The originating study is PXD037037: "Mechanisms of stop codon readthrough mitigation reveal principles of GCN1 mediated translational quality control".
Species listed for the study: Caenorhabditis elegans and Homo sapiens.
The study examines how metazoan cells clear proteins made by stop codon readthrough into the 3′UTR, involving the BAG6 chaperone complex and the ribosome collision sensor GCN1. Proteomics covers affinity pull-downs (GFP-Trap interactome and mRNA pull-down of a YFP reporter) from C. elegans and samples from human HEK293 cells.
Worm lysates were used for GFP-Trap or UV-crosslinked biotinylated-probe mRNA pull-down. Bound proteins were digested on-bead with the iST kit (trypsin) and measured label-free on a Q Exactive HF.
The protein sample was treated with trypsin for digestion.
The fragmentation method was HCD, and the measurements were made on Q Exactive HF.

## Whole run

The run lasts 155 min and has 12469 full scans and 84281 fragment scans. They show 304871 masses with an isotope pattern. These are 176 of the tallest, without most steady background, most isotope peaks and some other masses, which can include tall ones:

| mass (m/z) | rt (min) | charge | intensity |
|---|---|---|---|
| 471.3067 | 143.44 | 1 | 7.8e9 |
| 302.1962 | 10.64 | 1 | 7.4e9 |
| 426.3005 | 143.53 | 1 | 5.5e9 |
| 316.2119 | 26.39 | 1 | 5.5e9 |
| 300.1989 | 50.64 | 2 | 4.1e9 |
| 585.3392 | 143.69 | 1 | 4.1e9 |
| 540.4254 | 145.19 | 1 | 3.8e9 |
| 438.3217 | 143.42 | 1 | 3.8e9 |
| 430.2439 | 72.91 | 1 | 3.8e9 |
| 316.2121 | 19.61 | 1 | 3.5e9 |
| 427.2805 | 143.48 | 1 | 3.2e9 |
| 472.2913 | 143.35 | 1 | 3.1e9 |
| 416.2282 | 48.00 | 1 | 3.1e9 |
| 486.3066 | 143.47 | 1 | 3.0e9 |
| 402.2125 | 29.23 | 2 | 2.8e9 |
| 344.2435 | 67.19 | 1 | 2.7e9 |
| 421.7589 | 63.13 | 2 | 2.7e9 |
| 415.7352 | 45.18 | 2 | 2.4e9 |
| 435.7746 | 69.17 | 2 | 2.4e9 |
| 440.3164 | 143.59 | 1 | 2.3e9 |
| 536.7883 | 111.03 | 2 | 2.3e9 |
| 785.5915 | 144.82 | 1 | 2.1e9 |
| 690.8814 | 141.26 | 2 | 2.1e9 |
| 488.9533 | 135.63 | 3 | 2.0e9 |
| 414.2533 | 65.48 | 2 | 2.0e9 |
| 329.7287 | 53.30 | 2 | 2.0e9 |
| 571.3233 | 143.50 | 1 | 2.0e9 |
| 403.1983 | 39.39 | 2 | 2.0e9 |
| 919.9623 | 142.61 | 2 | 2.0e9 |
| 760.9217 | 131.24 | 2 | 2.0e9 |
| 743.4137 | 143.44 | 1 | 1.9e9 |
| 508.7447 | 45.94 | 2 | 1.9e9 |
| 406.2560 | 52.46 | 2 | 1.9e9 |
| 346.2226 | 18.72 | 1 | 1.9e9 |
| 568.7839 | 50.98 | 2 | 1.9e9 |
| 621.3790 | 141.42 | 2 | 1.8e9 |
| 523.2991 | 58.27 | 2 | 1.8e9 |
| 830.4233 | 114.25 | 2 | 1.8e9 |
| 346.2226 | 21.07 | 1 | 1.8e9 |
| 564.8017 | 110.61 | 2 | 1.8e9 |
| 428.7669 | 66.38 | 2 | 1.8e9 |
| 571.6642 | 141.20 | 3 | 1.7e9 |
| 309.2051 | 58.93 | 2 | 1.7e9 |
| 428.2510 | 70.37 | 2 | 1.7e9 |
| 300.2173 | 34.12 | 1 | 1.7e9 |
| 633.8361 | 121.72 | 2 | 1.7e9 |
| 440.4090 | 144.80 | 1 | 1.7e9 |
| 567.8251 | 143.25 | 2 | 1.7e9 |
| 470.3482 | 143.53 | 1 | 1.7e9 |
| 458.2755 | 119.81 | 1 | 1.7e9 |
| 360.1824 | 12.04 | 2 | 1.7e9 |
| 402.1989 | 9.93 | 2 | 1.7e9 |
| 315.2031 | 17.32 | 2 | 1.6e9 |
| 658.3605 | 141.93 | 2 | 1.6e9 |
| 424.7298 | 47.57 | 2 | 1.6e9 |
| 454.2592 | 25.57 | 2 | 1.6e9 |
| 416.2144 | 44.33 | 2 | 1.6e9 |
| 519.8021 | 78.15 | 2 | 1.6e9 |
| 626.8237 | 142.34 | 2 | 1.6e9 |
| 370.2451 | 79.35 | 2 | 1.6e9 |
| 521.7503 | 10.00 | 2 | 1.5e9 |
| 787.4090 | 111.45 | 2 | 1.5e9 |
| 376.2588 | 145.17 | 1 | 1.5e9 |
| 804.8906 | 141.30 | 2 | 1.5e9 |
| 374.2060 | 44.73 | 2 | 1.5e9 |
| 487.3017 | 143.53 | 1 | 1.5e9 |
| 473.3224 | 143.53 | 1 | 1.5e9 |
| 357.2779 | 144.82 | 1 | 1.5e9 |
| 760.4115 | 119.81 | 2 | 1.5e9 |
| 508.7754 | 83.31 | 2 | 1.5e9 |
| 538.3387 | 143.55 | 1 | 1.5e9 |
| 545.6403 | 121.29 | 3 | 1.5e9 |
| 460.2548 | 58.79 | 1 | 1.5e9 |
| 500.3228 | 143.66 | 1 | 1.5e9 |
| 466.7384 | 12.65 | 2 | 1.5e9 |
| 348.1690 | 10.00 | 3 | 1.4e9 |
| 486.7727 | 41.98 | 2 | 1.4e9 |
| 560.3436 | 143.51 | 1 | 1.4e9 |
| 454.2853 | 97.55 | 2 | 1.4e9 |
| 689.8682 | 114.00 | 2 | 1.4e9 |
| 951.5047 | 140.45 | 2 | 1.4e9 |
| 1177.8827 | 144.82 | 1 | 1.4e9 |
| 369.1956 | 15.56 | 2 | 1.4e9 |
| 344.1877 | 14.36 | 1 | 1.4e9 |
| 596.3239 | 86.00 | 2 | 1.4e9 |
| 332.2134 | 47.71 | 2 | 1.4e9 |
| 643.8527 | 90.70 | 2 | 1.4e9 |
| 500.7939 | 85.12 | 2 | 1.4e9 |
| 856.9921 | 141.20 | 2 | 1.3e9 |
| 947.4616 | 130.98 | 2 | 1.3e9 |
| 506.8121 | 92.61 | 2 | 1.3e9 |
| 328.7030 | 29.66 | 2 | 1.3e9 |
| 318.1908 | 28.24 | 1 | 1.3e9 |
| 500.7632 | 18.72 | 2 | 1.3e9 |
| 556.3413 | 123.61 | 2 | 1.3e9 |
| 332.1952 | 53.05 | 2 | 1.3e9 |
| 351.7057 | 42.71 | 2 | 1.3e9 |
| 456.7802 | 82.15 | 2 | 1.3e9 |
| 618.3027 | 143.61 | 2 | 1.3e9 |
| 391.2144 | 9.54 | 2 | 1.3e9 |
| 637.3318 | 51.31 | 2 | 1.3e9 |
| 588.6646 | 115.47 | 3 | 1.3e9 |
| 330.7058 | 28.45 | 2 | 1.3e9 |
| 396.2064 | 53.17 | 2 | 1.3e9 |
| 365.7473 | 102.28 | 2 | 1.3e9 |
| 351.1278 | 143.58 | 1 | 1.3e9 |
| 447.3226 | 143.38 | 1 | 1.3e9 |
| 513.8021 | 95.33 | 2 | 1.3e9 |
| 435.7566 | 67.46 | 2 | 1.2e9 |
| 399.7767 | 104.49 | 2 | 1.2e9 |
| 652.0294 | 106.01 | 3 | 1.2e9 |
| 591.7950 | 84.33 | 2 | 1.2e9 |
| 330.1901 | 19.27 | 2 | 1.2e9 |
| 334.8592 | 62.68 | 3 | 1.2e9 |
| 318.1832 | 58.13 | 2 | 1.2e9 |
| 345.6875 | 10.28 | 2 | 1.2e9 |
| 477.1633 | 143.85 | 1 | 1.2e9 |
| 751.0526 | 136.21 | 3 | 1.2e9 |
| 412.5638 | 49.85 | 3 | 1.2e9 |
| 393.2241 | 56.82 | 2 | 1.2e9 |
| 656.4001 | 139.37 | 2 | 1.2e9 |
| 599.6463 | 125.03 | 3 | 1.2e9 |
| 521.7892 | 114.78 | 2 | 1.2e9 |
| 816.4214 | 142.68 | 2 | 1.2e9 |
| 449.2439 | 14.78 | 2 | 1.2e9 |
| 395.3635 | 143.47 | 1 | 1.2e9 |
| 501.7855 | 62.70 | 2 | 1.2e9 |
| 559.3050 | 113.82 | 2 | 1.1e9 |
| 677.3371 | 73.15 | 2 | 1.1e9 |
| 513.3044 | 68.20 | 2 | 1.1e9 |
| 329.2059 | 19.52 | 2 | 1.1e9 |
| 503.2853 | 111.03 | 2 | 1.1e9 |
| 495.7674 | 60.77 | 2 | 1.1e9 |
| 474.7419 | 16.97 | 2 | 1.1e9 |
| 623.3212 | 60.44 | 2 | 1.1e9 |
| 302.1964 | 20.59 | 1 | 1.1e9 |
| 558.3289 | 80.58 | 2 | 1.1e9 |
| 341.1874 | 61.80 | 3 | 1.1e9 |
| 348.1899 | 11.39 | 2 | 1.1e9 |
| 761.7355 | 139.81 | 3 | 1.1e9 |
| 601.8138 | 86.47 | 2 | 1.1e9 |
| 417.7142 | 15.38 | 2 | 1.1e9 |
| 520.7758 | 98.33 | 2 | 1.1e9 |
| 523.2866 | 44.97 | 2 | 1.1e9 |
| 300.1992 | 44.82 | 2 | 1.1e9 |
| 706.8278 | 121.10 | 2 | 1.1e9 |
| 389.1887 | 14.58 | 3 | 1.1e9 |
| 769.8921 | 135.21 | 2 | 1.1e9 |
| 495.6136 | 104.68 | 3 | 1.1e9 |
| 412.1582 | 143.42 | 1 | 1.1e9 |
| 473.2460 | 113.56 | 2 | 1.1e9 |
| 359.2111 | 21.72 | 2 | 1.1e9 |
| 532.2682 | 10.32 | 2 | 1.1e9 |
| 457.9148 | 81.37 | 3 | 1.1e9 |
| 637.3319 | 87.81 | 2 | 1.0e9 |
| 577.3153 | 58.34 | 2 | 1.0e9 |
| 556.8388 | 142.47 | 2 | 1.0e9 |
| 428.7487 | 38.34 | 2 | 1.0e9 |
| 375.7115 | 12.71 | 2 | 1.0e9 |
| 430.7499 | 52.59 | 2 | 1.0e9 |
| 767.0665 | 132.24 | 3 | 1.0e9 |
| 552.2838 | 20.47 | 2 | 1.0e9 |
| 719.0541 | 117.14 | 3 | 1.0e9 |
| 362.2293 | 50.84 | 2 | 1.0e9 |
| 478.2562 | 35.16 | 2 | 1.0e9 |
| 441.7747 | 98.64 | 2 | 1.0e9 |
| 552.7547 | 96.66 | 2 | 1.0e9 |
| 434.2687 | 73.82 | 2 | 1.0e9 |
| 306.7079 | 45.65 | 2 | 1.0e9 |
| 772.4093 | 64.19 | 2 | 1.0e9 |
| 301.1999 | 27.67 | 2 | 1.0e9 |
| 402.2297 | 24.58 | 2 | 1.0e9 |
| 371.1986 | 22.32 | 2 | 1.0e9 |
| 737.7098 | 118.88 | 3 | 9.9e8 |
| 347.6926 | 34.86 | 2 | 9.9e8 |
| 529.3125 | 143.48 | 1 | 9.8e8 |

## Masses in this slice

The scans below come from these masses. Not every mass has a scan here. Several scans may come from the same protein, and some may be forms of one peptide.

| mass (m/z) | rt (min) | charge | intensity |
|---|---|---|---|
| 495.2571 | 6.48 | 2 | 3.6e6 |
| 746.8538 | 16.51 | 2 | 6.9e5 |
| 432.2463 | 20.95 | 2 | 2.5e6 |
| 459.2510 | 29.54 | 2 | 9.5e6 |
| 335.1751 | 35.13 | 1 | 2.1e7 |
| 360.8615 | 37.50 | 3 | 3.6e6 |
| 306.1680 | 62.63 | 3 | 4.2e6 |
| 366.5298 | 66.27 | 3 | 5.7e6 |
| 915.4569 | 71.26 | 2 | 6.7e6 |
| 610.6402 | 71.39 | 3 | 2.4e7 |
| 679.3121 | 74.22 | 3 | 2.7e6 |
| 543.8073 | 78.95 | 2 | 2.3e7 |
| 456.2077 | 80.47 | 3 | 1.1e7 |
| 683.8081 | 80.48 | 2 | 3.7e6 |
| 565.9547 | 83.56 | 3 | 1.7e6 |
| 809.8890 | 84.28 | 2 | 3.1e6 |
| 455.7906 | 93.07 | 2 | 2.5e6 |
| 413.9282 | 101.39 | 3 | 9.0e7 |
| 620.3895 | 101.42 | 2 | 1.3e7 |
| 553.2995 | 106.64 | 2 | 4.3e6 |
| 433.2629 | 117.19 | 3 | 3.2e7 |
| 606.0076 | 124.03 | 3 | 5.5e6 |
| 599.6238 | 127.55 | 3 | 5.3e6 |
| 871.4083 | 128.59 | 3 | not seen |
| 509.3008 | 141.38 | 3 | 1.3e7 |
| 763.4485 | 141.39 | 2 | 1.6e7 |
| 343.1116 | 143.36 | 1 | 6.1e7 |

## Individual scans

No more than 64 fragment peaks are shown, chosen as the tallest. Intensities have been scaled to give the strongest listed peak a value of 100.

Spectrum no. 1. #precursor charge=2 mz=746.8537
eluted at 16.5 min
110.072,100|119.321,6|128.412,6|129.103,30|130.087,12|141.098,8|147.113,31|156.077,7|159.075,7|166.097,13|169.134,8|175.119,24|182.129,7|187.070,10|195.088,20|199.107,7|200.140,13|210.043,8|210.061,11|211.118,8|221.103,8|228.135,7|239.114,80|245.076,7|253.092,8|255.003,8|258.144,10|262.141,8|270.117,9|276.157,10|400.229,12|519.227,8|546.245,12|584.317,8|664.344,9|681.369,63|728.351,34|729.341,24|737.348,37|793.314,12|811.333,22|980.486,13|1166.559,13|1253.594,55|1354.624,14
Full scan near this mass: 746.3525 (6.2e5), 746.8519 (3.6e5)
Best hit: HTSGENGQPPSPAGR with an M+1 precursor (confidence 0.99)
Peak labels: 110.07 [imm H]; 159.08 [internal-GE-CO]; 175.12 [y1]; 187.07 [internal-GE]; 211.12 [a2]; 221.10 [b2-H2O]; 239.11 [b2]; 400.23 [y4]; 584.32 [y6]; 664.34 [y7-NH3]; 681.37 [y7]; 737.35 [parent-H2O²⁺]; 793.31 [b8-H2O]; 811.33 [b8]; 980.49 [y10]; 1166.56 [y12]; 1253.59 [y13]; 1354.62 [y14]

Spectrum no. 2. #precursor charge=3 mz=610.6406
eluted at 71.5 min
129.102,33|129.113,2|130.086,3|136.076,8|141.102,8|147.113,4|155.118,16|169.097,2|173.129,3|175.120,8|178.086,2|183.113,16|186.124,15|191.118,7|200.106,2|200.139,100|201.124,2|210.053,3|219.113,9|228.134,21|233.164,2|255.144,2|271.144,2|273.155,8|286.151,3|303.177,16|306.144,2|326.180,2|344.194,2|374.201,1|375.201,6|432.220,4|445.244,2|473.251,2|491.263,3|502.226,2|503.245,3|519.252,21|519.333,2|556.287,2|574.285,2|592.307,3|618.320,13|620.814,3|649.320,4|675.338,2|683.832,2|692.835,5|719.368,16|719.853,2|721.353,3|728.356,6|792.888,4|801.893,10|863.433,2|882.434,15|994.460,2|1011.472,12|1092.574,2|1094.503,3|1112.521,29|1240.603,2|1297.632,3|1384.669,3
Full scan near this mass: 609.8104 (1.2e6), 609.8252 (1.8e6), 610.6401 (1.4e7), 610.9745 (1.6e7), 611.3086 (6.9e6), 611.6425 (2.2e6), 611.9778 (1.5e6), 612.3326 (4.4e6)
Best hit: NIFASGKTEYTVSEQR (confidence 0.99)
Peak labels: 129.11 [imm R]; 136.08 [imm Y]; 173.13 [internal-TV-CO]; 175.12 [y1]; 183.11 [internal-TV-H2O]; 186.12 [internal-GK]; 191.12 [internal-FA-CO]; 200.14 [a2]; 201.12 [internal-TV]; 219.11 [internal-FA]; 228.13 [b2]; 255.14 [internal-SGK-H2O]; 273.16 [internal-SGK]; 286.15 [y2-NH3]; 303.18 [y2]; 306.14 [internal-FAS]; 344.19 [internal-ASGK]; 374.20 [internal-SGKT]; 375.20 [b3]; 432.22 [y3]; 502.23 [y4-NH3]; 519.25 [y4]; 618.32 [y5]; 620.81 [y10²⁺]; 649.32 [y11²⁺]; 683.83 [y12-H2O²⁺]; 692.84 [y12²⁺]; 719.37 [y6]; 728.36 [y13²⁺]; 792.89 [y14-H2O²⁺]; 801.89 [y14²⁺]; 882.43 [y7]; 1011.47 [y8]; 1112.52 [y9]; 1297.63 [y11]; 1384.67 [y12]

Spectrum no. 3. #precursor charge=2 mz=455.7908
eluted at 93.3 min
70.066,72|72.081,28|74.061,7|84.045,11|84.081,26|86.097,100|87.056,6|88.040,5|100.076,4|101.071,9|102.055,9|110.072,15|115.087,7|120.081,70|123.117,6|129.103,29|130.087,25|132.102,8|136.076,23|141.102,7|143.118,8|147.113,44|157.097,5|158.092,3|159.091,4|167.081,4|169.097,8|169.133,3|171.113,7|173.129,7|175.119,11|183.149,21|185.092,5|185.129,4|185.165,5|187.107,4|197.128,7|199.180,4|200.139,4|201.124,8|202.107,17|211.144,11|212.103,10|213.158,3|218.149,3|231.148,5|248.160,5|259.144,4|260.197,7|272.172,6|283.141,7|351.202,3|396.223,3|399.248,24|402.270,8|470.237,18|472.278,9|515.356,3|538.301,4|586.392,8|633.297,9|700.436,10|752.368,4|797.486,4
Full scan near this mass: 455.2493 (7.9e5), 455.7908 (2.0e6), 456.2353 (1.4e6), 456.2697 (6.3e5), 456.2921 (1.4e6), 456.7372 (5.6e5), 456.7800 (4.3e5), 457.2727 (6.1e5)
Best hit: LPNAIAALK (confidence 0.99)
Peak labels: 70.07 [imm P]; 84.08 [imm K-NH3]; 86.10 [imm L/I]; 87.06 [imm N]; 129.10 [y1-H2O]; 130.09 [y1-NH3]; 147.11 [y1]; 183.15 [a2]; 185.13 [internal-AI]; 211.14 [b2]; 212.10 [internal-PN]; 260.20 [y2]; 283.14 [internal-PNA]; 396.22 [b4]; 399.25 [y8²⁺]; 402.27 [y4]; 515.36 [y5]; 538.30 [internal-PNAIAA]; 586.39 [y6]; 700.44 [y7]; 797.49 [y8]

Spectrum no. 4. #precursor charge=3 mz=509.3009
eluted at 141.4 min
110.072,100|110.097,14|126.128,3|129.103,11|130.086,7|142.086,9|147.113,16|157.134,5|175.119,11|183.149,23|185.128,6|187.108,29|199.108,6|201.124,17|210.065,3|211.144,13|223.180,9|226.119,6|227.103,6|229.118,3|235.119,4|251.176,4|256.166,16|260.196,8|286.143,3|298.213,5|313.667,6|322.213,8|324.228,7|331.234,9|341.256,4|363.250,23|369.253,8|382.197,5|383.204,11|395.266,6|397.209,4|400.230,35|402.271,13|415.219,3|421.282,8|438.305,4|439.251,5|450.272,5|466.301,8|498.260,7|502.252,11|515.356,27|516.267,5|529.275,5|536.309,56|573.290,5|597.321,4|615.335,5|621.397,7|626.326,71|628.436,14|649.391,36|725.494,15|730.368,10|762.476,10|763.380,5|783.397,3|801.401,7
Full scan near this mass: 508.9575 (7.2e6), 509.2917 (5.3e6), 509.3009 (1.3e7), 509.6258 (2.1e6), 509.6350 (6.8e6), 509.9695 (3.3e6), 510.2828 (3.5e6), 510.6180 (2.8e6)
Best hit: DIK[Carboxymethyl]TVDAPILAAIK (confidence 0.75)
Peak labels: 129.10 [y1-H2O]; 130.09 [y1-NH3]; 147.11 [y1]; 199.11 [b3-H2O²⁺]; 201.12 [a2]; 229.12 [b2]; 256.17 [internal-LAA]; 260.20 [y2]; 286.14 [internal-VDA]; 298.21 [internal-ILA]; 324.23 [internal-PIL]; 331.23 [y3]; 363.25 [y7²⁺]; 369.25 [internal-ILAA]; 395.27 [internal-APIL]; 397.21 [b3-H2O]; 402.27 [y4]; 415.22 [b3]; 466.30 [internal-PILAA]; 498.26 [b4-H2O]; 502.25 [internal-K[Carboxymethyl]TVD]; 515.36 [y5]; 516.27 [b4]; 597.32 [b5-H2O]; 615.34 [b5]; 628.44 [y6]; 649.39 [y12²⁺]; 725.49 [y7]; 730.37 [b6]; 801.40 [b7]

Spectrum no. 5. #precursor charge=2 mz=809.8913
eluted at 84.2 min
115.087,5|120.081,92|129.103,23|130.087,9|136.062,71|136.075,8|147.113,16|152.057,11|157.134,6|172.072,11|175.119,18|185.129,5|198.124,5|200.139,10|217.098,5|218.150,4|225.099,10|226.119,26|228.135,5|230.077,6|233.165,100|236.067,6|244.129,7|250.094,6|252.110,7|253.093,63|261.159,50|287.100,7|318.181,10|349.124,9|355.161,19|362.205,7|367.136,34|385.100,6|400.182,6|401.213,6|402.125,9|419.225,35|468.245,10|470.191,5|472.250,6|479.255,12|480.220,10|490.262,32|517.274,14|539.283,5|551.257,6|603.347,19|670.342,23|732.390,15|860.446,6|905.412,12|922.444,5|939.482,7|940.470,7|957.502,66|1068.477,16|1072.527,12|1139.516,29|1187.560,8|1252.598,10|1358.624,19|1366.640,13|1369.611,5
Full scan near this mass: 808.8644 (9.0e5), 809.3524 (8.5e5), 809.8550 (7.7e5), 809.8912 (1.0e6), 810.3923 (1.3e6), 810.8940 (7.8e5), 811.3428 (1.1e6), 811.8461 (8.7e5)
Best hit: FLGNDDPQELAGTNK (confidence 0.99)
Peak labels: 120.08 [imm F]; 129.10 [y1-H2O]; 130.09 [y1-NH3]; 147.11 [y1]; 157.13 [internal-LA-CO]; 172.07 [internal-GN]; 185.13 [internal-LA]; 198.12 [internal-PQ-CO]; 226.12 [internal-PQ]; 230.08 [internal-ND]; 233.17 [a2]; 244.13 [y2-NH3]; 261.16 [b2]; 287.10 [internal-GND]; 318.18 [b3]; 355.16 [internal-PQE]; 362.21 [y3]; 400.18 [internal-LGND]; 401.21 [y4-H2O]; 402.13 [internal-GNDD]; 419.23 [y4]; 468.25 [internal-PQEL]; 470.19 [internal-DPQE]; 472.25 [y5-H2O]; 479.26 [y9²⁺]; 490.26 [y5]; 539.28 [internal-PQELA]; 603.35 [y6]; 732.39 [y7]; 860.45 [y8]; 939.48 [y9-H2O]; 940.47 [y9-NH3]; 957.50 [y9]; 1072.53 [y10]; 1187.56 [y11]; 1358.62 [b13]

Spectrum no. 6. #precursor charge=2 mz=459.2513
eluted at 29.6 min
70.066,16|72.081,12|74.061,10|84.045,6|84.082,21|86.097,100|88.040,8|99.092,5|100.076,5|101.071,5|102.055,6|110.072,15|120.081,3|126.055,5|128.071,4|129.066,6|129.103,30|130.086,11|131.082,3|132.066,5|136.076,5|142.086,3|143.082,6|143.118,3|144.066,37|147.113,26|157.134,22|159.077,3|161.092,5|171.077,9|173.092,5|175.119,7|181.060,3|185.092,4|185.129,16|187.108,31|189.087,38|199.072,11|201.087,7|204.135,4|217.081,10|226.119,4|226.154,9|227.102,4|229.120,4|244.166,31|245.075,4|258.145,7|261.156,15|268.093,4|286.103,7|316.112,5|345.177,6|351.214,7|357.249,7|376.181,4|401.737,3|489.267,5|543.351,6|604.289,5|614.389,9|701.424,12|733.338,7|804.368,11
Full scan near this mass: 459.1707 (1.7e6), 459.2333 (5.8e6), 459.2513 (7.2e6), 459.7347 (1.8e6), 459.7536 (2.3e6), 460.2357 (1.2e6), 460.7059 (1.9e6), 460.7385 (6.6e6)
Best hit: DTSAK[Carboxymethyl]LPK (confidence 0.75)
Peak labels: 70.07 [imm P]; 74.06 [imm T]; 84.08 [imm K-NH3]; 86.10 [imm L/I]; 88.04 [a1]; 129.10 [y1-H2O]; 130.09 [y1-NH3]; 131.08 [internal-SA-CO]; 147.11 [y1]; 159.08 [internal-SA]; 189.09 [a2]; 199.07 [b2-H2O]; 217.08 [b2]; 226.15 [y2-H2O]; 244.17 [y2]; 258.15 [internal-AK[Carboxymethyl]]; 286.10 [b3-H2O]; 345.18 [internal-SAK[Carboxymethyl]]; 351.21 [y6²⁺]; 357.25 [y3]; 401.74 [y7²⁺]; 543.35 [y4]; 614.39 [y5]; 701.42 [y6]

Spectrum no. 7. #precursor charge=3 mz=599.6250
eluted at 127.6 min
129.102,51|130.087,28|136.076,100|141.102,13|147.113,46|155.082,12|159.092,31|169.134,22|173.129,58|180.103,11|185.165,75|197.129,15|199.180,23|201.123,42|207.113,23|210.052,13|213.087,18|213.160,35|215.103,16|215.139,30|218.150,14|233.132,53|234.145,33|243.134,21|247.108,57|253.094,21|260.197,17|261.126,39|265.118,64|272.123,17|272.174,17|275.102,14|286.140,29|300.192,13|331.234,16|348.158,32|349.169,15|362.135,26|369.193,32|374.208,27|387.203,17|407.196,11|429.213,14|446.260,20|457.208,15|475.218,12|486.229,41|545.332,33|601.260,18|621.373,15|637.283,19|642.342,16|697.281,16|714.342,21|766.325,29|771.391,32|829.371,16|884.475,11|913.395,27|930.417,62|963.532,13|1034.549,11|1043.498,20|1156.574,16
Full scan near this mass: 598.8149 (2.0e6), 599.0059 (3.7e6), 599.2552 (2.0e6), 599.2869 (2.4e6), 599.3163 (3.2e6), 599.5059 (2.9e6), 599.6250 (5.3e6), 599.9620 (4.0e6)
Best hit: KIDEGVELFEETMEK (confidence 0.90)
Peak labels: 129.10 [y1-H2O]; 130.09 [y1-NH3]; 147.11 [y1]; 407.20 [y3]; 457.21 [y7²⁺]; 637.28 [y5]; 642.34 [b6]; 766.33 [y6]; 771.39 [b7]; 884.48 [b8]; 913.40 [y7]
Another precursor seems to contribute: EYSIM[Oxidation]LITDLDHDSK/3 at m/z 599.29, with 234.15 [y2]; 349.17 [y3]; 486.23 [y4]; 601.26 [y5]; 714.34 [y6]; 829.37 [y7]; 930.42 [y8]; 1043.50 [y9]

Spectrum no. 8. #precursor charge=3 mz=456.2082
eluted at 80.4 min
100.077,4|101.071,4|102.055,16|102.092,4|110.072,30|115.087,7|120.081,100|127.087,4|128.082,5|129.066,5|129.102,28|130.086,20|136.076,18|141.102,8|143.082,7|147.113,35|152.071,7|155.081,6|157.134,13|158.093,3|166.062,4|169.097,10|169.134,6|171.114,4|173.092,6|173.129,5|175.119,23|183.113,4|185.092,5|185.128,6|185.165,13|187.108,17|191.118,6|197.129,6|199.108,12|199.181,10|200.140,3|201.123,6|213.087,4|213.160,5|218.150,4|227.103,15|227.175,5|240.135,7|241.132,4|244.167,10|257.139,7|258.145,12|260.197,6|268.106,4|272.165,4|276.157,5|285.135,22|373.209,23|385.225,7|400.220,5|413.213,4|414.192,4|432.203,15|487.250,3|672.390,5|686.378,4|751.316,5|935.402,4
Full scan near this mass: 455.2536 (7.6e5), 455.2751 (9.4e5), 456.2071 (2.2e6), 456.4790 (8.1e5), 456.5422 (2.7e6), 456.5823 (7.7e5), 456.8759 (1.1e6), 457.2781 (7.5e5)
Best hit: FFHFGDENPEK (confidence 0.95)
Peak labels: 102.06 [imm E]; 110.07 [imm H]; 120.08 [imm F]; 129.10 [y1-H2O]; 130.09 [y1-NH3]; 147.11 [y1]; 187.11 [y3²⁺]; 199.11 [internal-PE-CO]; 227.10 [internal-PE]; 257.14 [internal-FH-CO]; 258.15 [y2-H2O]; 276.16 [y2]; 285.14 [internal-FH]; 373.21 [y3]; 414.19 [b3-H2O]; 432.20 [b3]; 487.25 [y4]; 751.32 [b6]; 935.40 [y8]

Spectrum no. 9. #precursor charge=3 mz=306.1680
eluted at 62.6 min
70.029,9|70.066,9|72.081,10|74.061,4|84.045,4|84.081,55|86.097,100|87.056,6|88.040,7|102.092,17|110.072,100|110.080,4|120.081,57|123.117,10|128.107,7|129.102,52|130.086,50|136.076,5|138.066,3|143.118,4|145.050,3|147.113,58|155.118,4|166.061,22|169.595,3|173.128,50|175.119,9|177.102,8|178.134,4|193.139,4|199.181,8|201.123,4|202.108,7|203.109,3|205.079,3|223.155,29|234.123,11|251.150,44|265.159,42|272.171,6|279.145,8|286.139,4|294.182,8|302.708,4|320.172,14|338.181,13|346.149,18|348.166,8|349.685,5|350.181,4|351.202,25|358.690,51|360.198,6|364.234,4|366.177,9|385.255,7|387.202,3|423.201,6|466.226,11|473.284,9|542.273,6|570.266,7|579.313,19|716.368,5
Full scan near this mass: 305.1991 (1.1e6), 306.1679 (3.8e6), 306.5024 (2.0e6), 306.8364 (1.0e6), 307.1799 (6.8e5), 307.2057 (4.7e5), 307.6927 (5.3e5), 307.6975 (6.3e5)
Best hit: SIHLDGFK (confidence 0.99)
Peak labels: 74.06 [y1²⁺]; 84.08 [imm K-NH3]; 86.10 [imm L/I]; 88.04 [imm D]; 110.07 [imm H]; 120.08 [imm F]; 129.10 [y1-H2O]; 130.09 [y1-NH3]; 147.11 [y1]; 169.60 [b3²⁺]; 173.13 [a2]; 201.12 [b2]; 223.16 [internal-IH-CO]; 251.15 [internal-IH]; 286.14 [internal-LDG]; 294.18 [y2]; 320.17 [b3-H2O]; 338.18 [b3]; 349.69 [y6-H2O²⁺]; 350.18 [y6-NH3²⁺]; 351.20 [y3]; 358.69 [y6²⁺]; 364.23 [internal-IHL]; 366.18 [internal-HLD]; 423.20 [internal-HLDG]; 466.23 [y4]; 579.31 [y5]; 716.37 [y6]

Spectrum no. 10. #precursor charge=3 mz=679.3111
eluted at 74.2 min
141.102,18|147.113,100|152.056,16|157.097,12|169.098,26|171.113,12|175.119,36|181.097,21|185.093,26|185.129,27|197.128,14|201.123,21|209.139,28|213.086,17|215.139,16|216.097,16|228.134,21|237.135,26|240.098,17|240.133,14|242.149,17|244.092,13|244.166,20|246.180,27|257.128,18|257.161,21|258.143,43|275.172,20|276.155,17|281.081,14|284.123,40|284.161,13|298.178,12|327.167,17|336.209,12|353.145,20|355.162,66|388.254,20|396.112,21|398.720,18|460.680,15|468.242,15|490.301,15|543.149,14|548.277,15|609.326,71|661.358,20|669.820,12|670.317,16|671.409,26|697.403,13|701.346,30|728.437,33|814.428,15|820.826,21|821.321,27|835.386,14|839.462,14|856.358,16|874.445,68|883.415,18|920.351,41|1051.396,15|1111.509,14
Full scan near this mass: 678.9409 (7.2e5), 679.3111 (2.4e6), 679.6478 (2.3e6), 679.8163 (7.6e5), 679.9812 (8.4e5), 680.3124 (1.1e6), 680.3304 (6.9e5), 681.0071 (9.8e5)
Best hit: AM[Oxidation]THSFGGDMEQGPSVIQK (confidence 0.90)
Peak labels: 147.11 [y1]; 244.17 [y4²⁺]; 257.16 [y2-H2O]; 258.14 [y2-NH3]; 275.17 [y2]; 284.16 [internal-PSV]; 336.21 [y6²⁺]; 388.25 [y3]; 460.68 [b9²⁺]; 671.41 [y6]; 728.44 [y7]; 839.46 [y8-NH3]; 856.36 [b9-CH4SO]; 920.35 [b9]; 1051.40 [b10]

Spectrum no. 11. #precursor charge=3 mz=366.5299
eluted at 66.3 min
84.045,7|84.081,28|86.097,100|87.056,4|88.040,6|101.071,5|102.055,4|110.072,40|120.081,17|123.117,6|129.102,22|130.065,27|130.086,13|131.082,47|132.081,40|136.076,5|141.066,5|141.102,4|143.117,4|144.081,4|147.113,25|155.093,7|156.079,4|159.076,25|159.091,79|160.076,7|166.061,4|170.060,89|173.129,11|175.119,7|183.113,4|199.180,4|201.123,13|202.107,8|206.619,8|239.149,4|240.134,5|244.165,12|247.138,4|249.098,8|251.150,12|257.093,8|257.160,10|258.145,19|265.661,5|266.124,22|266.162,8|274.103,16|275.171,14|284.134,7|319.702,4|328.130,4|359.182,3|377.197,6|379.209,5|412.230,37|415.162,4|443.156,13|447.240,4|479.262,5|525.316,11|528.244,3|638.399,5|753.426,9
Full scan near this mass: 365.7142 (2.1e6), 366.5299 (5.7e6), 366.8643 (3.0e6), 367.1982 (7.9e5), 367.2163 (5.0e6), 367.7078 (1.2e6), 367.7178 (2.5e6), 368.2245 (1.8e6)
Best hit: WSADLIHQK (confidence 0.99)
Peak labels: 84.05 [imm Q-NH3]; 84.08 [imm K-NH3]; 86.10 [imm L/I]; 88.04 [imm D]; 101.07 [imm Q]; 110.07 [imm H]; 129.10 [y1-H2O]; 130.09 [y1-NH3]; 147.11 [y1]; 159.09 [imm W]; 206.62 [y3²⁺]; 257.16 [y2-H2O]; 258.15 [y2-NH3]; 274.10 [internal-SAD]; 275.17 [y2]; 319.70 [y5²⁺]; 379.21 [internal-IHQ]; 412.23 [y3]; 479.26 [internal-DLIH]; 525.32 [y4]; 638.40 [y5]; 753.43 [y6]

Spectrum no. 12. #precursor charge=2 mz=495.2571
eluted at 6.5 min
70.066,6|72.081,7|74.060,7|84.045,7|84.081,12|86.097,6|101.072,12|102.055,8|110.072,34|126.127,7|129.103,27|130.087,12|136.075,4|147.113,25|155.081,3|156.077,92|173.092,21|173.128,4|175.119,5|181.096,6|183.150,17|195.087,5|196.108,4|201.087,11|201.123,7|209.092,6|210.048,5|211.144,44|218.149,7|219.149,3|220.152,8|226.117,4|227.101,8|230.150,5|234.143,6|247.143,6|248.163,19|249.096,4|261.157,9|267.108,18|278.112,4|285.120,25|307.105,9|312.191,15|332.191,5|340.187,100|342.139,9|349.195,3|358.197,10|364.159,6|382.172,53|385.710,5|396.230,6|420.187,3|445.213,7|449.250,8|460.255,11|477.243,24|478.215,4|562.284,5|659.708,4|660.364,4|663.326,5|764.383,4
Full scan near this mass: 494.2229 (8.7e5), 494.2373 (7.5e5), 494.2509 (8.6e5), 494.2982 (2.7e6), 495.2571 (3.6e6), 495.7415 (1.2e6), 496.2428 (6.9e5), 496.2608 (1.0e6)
Best hit: AEQTVAQNK with an M+1 precursor (confidence 0.65)
Peak labels: 72.08 [imm V]; 74.06 [imm T]; 84.05 [imm E-H2O]; 84.08 [imm K-NH3]; 101.07 [imm Q]; 102.06 [imm E]; 129.10 [y1-H2O]; 130.09 [y1-NH3]; 147.11 [y1]; 173.09 [a2]; 201.09 [b2]; 261.16 [y2]; 385.71 [y7-H2O²⁺]; 460.26 [y4]; 660.36 [y6]

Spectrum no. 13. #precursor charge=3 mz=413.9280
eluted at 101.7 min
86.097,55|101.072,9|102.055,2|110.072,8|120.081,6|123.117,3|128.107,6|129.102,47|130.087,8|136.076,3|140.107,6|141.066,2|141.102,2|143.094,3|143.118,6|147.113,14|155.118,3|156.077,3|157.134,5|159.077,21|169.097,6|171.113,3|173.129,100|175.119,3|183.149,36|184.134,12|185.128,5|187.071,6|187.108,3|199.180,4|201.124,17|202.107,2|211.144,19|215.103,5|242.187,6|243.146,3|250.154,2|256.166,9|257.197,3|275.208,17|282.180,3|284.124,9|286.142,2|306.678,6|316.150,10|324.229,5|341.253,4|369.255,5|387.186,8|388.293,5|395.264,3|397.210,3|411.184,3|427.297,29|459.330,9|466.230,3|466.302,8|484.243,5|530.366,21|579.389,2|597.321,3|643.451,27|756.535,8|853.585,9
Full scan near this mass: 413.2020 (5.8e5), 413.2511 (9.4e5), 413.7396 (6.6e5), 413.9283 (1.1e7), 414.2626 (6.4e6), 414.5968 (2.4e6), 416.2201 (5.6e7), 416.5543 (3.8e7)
Best hit: TVDAPILAAIKK (confidence 0.99)
Peak labels: 86.10 [imm L/I]; 129.10 [y1-H2O]; 130.09 [y1-NH3]; 141.10 [internal-AP-CO]; 147.11 [y1]; 157.13 [internal-LA-CO]; 159.08 [internal-DA-CO]; 169.10 [internal-AP]; 173.13 [a2]; 183.15 [internal-PI-CO]; 185.13 [internal-LA]; 187.07 [internal-DA]; 187.11 [internal-VD-CO]; 201.12 [b2]; 211.14 [internal-PI]; 215.10 [internal-VD]; 242.19 [internal-IK]; 256.17 [internal-LAA]; 257.20 [y2-H2O]; 275.21 [y2]; 282.18 [internal-API]; 284.12 [internal-DAP]; 286.14 [internal-VDA]; 316.15 [b3]; 324.23 [internal-PIL]; 387.19 [b4]; 388.29 [y3]; 395.26 [internal-APIL]; 397.21 [internal-DAPI]; 427.30 [y8²⁺]; 459.33 [y4]; 466.23 [b5-H2O]; 466.30 [internal-PILAA]; 484.24 [b5]; 530.37 [y5]; 579.39 [internal-PILAAI]; 597.32 [b6]; 643.45 [y6]; 756.54 [y7]; 853.59 [y8]

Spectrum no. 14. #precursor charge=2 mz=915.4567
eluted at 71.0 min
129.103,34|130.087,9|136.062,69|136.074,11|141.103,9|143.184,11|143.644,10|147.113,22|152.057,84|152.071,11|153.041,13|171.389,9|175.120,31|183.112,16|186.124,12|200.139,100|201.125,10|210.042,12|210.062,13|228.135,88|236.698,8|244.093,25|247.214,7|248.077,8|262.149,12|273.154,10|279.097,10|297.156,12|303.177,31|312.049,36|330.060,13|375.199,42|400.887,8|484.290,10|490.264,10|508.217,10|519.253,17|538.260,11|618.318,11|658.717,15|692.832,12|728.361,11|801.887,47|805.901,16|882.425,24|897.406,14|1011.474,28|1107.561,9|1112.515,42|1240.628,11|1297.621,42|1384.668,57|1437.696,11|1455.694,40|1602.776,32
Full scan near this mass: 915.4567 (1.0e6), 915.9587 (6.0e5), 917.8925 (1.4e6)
Same neutral mass as scan 2, in a different charge state and at about the same time. Shared peaks include scan 2's y7, y8, y9, y11, y12, y12²⁺, y13²⁺ and y14²⁺.
Best hit: NIFASGKTEYTVSEQR (confidence 0.99)
Peak labels: 136.07 [imm Y]; 175.12 [y1]; 183.11 [internal-TV-H2O]; 186.12 [internal-GK]; 200.14 [a2]; 201.13 [internal-TV]; 228.14 [b2]; 273.15 [internal-SGK]; 303.18 [y2]; 375.20 [b3]; 519.25 [y4]; 618.32 [y5]; 692.83 [y12²⁺]; 728.36 [y13²⁺]; 801.89 [y14²⁺]; 882.43 [y7]; 1011.47 [y8]; 1112.52 [y9]; 1240.63 [y10]; 1297.62 [y11]; 1384.67 [y12]; 1437.70 [y13-H2O]; 1455.69 [y13]; 1602.78 [y14]

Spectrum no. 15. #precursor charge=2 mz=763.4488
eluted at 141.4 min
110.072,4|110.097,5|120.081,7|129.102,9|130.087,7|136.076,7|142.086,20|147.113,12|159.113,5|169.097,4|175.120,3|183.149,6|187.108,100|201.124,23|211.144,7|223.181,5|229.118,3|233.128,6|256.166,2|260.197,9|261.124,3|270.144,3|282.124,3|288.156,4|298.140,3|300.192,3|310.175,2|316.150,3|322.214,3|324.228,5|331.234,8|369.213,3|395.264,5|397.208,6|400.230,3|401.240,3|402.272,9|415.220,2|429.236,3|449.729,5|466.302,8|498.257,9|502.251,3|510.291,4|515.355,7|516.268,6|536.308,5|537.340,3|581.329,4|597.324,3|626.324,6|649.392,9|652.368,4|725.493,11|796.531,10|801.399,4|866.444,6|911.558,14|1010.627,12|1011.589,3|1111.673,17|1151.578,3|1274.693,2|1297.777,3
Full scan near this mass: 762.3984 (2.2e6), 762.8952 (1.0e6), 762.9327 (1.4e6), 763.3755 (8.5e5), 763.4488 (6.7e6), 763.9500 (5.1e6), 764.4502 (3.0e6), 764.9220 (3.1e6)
Best hit: DIK[Carboxymethyl]TVDAPILAAIK (confidence 0.75)
Peak labels: 129.10 [y1-H2O]; 130.09 [y1-NH3]; 147.11 [y1]; 201.12 [a2]; 229.12 [b2]; 256.17 [internal-LAA]; 260.20 [y2]; 298.14 [internal-TVD-H2O]; 316.15 [internal-TVD]; 324.23 [internal-PIL]; 331.23 [y3]; 395.26 [internal-APIL]; 397.21 [b3-H2O]; 401.24 [internal-IK[Carboxymethyl]T]; 402.27 [y4]; 415.22 [b3]; 449.73 [b8²⁺]; 466.30 [internal-PILAA]; 498.26 [b4-H2O]; 502.25 [internal-K[Carboxymethyl]TVD]; 515.36 [y5]; 516.27 [b4]; 597.32 [b5-H2O]; 649.39 [y12²⁺]; 725.49 [y7]; 796.53 [y8]; 801.40 [b7]; 911.56 [y9]; 1010.63 [y10]; 1111.67 [y11]; 1297.78 [y12]

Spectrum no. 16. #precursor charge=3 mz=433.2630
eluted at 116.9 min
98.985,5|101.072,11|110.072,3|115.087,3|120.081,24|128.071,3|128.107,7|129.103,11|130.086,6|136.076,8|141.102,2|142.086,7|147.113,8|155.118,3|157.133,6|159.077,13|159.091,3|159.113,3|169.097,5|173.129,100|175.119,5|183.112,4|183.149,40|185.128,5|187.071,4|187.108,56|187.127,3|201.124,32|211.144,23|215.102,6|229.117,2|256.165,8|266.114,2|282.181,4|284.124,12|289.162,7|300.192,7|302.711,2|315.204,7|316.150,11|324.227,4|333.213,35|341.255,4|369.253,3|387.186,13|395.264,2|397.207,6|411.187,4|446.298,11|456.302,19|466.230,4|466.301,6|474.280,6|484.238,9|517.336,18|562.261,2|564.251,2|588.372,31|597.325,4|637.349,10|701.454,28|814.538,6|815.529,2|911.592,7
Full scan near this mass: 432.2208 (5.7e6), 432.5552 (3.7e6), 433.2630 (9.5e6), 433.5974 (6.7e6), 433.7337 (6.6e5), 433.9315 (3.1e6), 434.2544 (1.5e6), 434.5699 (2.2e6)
Relative to scan 13, the neutral mass is about 58.00 Da heavier. Recurring here: scan 13's b2, b3, b4, b5, b6 and y1. Moved by the same mass: that scan's y2 to 333.21, y3 to 446.30, y4 to 517.34, y5 to 588.37, y6 to 701.45.
Best hit: TVDAPILAAIK[Carboxymethyl]K (confidence 0.75)
Peak labels: 129.10 [y1-H2O]; 130.09 [y1-NH3]; 141.10 [internal-AP-CO]; 147.11 [y1]; 157.13 [internal-LA-CO]; 159.08 [internal-DA-CO]; 169.10 [internal-AP]; 173.13 [a2]; 183.11 [b2-H2O]; 183.15 [internal-PI-CO]; 185.13 [internal-LA]; 187.07 [internal-DA]; 187.11 [internal-VD-CO]; 201.12 [b2]; 211.14 [internal-PI]; 215.10 [internal-VD]; 256.17 [internal-LAA]; 282.18 [internal-API]; 284.12 [internal-DAP]; 300.19 [internal-IK[Carboxymethyl]]; 315.20 [y2-H2O]; 316.15 [b3]; 324.23 [internal-PIL]; 333.21 [y2]; 387.19 [b4]; 395.26 [internal-APIL]; 397.21 [internal-DAPI]; 446.30 [y3]; 456.30 [y8²⁺]; 466.23 [b5-H2O]; 466.30 [internal-PILAA]; 484.24 [b5]; 517.34 [y4]; 588.37 [y5]; 597.33 [b6]; 701.45 [y6]; 814.54 [y7]; 911.59 [y8]

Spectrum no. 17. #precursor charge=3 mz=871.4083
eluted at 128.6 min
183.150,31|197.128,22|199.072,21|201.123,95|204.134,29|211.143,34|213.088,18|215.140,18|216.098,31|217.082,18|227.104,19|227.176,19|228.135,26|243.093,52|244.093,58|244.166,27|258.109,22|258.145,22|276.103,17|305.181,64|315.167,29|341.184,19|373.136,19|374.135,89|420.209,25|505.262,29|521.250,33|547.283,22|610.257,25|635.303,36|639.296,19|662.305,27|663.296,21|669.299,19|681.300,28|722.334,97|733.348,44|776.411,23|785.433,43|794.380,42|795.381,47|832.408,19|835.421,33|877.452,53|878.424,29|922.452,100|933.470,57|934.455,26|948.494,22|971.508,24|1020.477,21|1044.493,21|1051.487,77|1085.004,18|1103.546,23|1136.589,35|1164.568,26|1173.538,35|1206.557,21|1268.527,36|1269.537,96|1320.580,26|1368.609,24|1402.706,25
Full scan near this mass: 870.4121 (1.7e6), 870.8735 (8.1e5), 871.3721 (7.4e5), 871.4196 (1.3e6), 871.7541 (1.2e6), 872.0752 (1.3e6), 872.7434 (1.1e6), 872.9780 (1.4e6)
Best hit: SLNEEVDRTEM[Oxidation]QLESLSNTDTGK (confidence 0.99)
Peak labels: 201.12 [b2]; 204.13 [y2]; 305.18 [y3]; 315.17 [b3]; 373.14 [internal-NEE]; 420.21 [y4]; 521.25 [y5]; 635.30 [y6]; 722.33 [y7]; 835.42 [y8]; 922.45 [y9]; 1020.48 [y18²⁺]; 1044.49 [b9]; 1051.49 [y10]; 1085.00 [y19²⁺]; 1164.57 [y11]; 1173.54 [b10]; 1206.56 [y21²⁺]; 1320.58 [b11]

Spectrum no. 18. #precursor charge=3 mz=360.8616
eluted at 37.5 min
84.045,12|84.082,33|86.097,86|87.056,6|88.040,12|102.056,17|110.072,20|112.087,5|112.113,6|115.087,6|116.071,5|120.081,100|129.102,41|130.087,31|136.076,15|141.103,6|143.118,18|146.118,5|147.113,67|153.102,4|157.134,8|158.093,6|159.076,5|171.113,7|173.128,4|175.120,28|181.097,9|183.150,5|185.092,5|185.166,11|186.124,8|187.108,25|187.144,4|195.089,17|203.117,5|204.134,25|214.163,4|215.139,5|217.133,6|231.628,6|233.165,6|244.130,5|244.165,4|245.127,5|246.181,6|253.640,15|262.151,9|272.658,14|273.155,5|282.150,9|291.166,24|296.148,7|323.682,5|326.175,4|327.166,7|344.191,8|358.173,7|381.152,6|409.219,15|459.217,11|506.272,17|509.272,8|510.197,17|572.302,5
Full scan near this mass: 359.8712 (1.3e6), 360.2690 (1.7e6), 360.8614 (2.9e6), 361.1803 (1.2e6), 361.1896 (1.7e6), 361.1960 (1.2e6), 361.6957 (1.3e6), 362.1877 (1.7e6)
Best hit: TGK[Carboxymethyl]NIFASGK (confidence 0.75)
Peak labels: 84.08 [imm K-NH3]; 86.10 [imm L/I]; 87.06 [imm N]; 120.08 [imm F]; 129.10 [y1-H2O]; 130.09 [y1-NH3]; 147.11 [y1]; 159.08 [b2]; 186.12 [y2-H2O]; 187.11 [y2-NH3]; 204.13 [y2]; 244.13 [internal-GK[Carboxymethyl]]; 273.16 [y3-H2O]; 291.17 [y3]; 327.17 [b3-H2O]; 344.19 [y4-H2O]; 358.17 [internal-GK[Carboxymethyl]N]; 459.22 [b4]; 509.27 [y5]; 572.30 [b5]

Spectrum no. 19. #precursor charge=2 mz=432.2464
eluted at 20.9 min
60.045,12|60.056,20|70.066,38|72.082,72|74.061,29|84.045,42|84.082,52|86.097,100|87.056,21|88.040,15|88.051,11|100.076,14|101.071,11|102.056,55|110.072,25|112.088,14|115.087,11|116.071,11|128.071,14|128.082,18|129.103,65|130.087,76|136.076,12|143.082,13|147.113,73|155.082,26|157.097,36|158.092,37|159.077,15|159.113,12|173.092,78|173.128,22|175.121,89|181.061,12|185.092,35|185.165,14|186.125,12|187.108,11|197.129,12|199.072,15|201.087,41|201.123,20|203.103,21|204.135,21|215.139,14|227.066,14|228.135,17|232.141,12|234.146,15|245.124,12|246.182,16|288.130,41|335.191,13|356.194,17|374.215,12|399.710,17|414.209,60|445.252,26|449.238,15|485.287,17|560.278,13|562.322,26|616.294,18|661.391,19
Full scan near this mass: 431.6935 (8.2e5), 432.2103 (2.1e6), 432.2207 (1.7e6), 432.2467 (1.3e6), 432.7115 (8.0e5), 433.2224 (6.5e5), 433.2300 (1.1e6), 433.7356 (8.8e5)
Best hit: TTVINTSK (confidence 0.99)
Peak labels: 60.05 [imm S]; 72.08 [imm V]; 74.06 [a1]; 84.08 [imm K-NH3]; 86.10 [imm L/I]; 87.06 [imm N]; 129.10 [y1-H2O]; 130.09 [y1-NH3]; 147.11 [y1]; 185.09 [b2-H2O]; 203.10 [b2]; 234.15 [y2]; 335.19 [y3]; 449.24 [y4]; 562.32 [y5]; 661.39 [y6]

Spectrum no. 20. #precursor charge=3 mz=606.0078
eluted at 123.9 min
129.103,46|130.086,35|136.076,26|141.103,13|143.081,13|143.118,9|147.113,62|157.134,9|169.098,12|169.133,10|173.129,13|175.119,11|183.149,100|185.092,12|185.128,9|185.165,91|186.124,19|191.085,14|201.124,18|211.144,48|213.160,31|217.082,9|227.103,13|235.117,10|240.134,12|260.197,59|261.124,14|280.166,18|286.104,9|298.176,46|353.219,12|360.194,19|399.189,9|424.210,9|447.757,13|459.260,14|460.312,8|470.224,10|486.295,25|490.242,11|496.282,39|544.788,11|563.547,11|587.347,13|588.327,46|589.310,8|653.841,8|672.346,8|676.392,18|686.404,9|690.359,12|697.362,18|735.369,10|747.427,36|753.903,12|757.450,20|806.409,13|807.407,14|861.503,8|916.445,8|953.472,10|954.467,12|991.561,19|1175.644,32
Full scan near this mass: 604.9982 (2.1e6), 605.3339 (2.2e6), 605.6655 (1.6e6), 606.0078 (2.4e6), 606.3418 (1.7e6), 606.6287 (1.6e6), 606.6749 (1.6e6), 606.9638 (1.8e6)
Best hit: IVPLSMPSPHAVTPELK (confidence 0.99)
Peak labels: 129.10 [y1-H2O]; 130.09 [y1-NH3]; 147.11 [y1]; 173.13 [internal-LS-CO]; 183.15 [internal-PL-CO]; 185.09 [internal-PS]; 185.17 [a2]; 201.12 [internal-LS]; 211.14 [internal-PL]; 213.16 [b2]; 227.10 [internal-PE]; 235.12 [internal-PH]; 260.20 [y2]; 280.17 [internal-PLS-H2O]; 298.18 [internal-PLS]; 447.76 [y8²⁺]; 486.30 [y4]; 490.24 [internal-PSPHA]; 496.28 [y9²⁺]; 587.35 [y5]; 588.33 [y11²⁺]; 589.31 [internal-PSPHAV]; 653.84 [y12²⁺]; 686.40 [y6]; 697.36 [y13²⁺]; 753.90 [y14²⁺]; 757.45 [y7]; 991.56 [y9]; 1175.64 [y11]

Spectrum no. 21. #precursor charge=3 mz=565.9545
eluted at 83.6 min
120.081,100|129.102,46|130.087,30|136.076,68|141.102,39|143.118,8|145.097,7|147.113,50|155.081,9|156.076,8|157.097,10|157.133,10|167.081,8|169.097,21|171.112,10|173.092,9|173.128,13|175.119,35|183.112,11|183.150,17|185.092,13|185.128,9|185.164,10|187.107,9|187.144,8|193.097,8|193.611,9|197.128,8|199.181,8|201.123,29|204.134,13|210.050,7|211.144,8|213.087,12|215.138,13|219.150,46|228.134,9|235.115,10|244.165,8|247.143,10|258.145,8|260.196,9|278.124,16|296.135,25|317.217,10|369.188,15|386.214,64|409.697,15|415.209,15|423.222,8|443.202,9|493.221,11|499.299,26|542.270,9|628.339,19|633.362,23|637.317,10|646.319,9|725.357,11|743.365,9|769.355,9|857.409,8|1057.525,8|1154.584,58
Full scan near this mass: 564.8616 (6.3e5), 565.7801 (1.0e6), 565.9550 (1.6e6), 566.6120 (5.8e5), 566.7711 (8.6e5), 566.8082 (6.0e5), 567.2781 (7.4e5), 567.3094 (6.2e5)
Best hit: VFSAHPSLNDELPNR (confidence 0.99)
Peak labels: 120.08 [imm F]; 175.12 [y1]; 193.61 [y3²⁺]; 219.15 [a2]; 247.14 [b2]; 278.12 [internal-SAH-H2O]; 296.14 [internal-SAH]; 369.19 [y3-NH3]; 386.21 [y3]; 443.20 [internal-FSAH]; 499.30 [y4]; 542.27 [b5]; 628.34 [y5]; 637.32 [y11-H2O²⁺]; 646.32 [y11²⁺]; 725.36 [y13²⁺]; 743.37 [y6]; 857.41 [y7]; 1057.53 [y9]; 1154.58 [y10]

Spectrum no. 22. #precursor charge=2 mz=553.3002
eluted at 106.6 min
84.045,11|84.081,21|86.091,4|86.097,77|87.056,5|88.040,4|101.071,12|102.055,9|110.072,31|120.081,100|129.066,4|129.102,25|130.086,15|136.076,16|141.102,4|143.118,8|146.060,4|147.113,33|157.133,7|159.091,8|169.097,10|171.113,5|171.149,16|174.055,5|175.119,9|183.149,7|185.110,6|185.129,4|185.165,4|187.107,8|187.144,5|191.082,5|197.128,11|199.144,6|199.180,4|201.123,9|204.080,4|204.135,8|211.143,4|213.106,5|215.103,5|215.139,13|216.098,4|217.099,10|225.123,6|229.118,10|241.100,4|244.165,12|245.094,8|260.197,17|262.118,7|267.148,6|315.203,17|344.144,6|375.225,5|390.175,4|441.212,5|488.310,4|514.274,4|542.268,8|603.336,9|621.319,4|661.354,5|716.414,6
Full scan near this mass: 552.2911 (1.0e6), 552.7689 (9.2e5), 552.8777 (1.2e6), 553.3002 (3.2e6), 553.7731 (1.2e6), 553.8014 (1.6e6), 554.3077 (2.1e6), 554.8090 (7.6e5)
Best hit: FNQLDLDLK (confidence 0.99)
Peak labels: 84.05 [imm Q-NH3]; 84.08 [imm K-NH3]; 86.10 [imm L/I]; 87.06 [imm N]; 88.04 [imm D]; 101.07 [imm Q]; 120.08 [imm F]; 129.10 [y1-H2O]; 130.09 [y1-NH3]; 147.11 [y1]; 201.12 [internal-LD-CO]; 229.12 [internal-LD]; 245.09 [b2-NH3]; 260.20 [y2]; 262.12 [b2]; 344.14 [internal-DLD]; 375.23 [y3]; 390.18 [b3]; 488.31 [y4]; 603.34 [y5]; 716.41 [y6]

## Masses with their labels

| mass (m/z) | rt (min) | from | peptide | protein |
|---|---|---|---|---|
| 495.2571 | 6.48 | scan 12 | AEQTVAQNK with an M+1 precursor (uncertain) | mix-1, if the peptide is right |
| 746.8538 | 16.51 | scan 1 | HTSGENGQPPSPAGR with an M+1 precursor | ntl-3 |
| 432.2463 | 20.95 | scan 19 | TTVINTSK | fmo-1 |
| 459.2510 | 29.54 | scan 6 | DTSAK[Carboxymethyl]LPK (uncertain) | rpl-6, if the peptide is right |
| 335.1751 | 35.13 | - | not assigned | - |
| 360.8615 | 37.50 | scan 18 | TGK[Carboxymethyl]NIFASGK (uncertain) | rpl-6, if the peptide is right |
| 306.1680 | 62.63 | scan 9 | SIHLDGFK | mix-1 |
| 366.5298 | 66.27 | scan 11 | WSADLIHQK | pat-6 |
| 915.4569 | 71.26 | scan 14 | NIFASGKTEYTVSEQR | rpl-6 |
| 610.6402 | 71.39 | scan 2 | NIFASGKTEYTVSEQR | rpl-6 |
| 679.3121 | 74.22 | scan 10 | AM[Oxidation]THSFGGDMEQGPSVIQK | Armadillo-type protein (H2KMK6) |
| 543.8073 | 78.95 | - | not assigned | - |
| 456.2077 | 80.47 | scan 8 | FFHFGDENPEK | Armadillo-type protein (H2KMK6) |
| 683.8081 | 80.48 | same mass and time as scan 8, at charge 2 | FFHFGDENPEK | Armadillo-type protein (H2KMK6) |
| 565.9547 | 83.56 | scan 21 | VFSAHPSLNDELPNR | a variant or close relative of fmo-1 |
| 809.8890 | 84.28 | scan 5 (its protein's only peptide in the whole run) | FLGNDDPQELAGTNK | RNA polymerase sigma factor RpoD (Q9NEN0) (rests on one peptide) |
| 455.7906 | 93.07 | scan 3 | LPNAIAALK | mix-1 |
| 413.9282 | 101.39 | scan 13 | TVDAPILAAIKK | rpl-6 |
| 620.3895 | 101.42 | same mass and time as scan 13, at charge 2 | TVDAPILAAIKK | rpl-6 |
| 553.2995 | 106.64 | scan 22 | FNQLDLDLK | mix-1 |
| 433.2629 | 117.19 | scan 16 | TVDAPILAAIK[Carboxymethyl]K (uncertain) | rpl-6, if the peptide is right |
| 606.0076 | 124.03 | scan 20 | IVPLSMPSPHAVTPELK | ntl-3 |
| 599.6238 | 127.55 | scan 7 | KIDEGVELFEETMEK | ntl-3 |
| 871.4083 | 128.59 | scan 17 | SLNEEVDRTEM[Oxidation]QLESLSNTDTGK | ntl-3 |
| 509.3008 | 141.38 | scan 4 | DIK[Carboxymethyl]TVDAPILAAIK (uncertain) | rpl-6, if the peptide is right |
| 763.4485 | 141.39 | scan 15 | DIK[Carboxymethyl]TVDAPILAAIK (uncertain) | rpl-6, if the peptide is right |
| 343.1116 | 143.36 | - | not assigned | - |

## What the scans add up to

- Scans 1, 7, 17 and 20: 4 peptides of Not3 domain-containing protein (ntl-3, G5EFX8). These scans cover residues 17-31, 134-156, 287-301 and 303-319 of its 701 residues.
- Scans 2, 13 and 14: 2 peptides of Large ribosomal subunit protein eL6 (rpl-6, P47991). These scans cover residues 157-172 and 178-189 of its 217 residues. Scans 4, 6, 15, 16 and 18 may belong here too.
- Scans 3, 9 and 22: 3 peptides of Mitotic chromosome and X-chromosome-associated protein mix-1 (mix-1, Q09591). These scans cover residues 5-12, 268-276 and 869-877 of its 1244 residues. Scan 12 may belong here too.
- Scans 8 and 10: 2 peptides of Armadillo-type protein (CELE_Y38E10A.22, H2KMK6). These scans cover residues 50-79 of its 428 residues.
- Scans 19 and 21: 2 peptides of Flavin-containing monooxygenase (fmo-1, G5EDP6) or of its close relatives.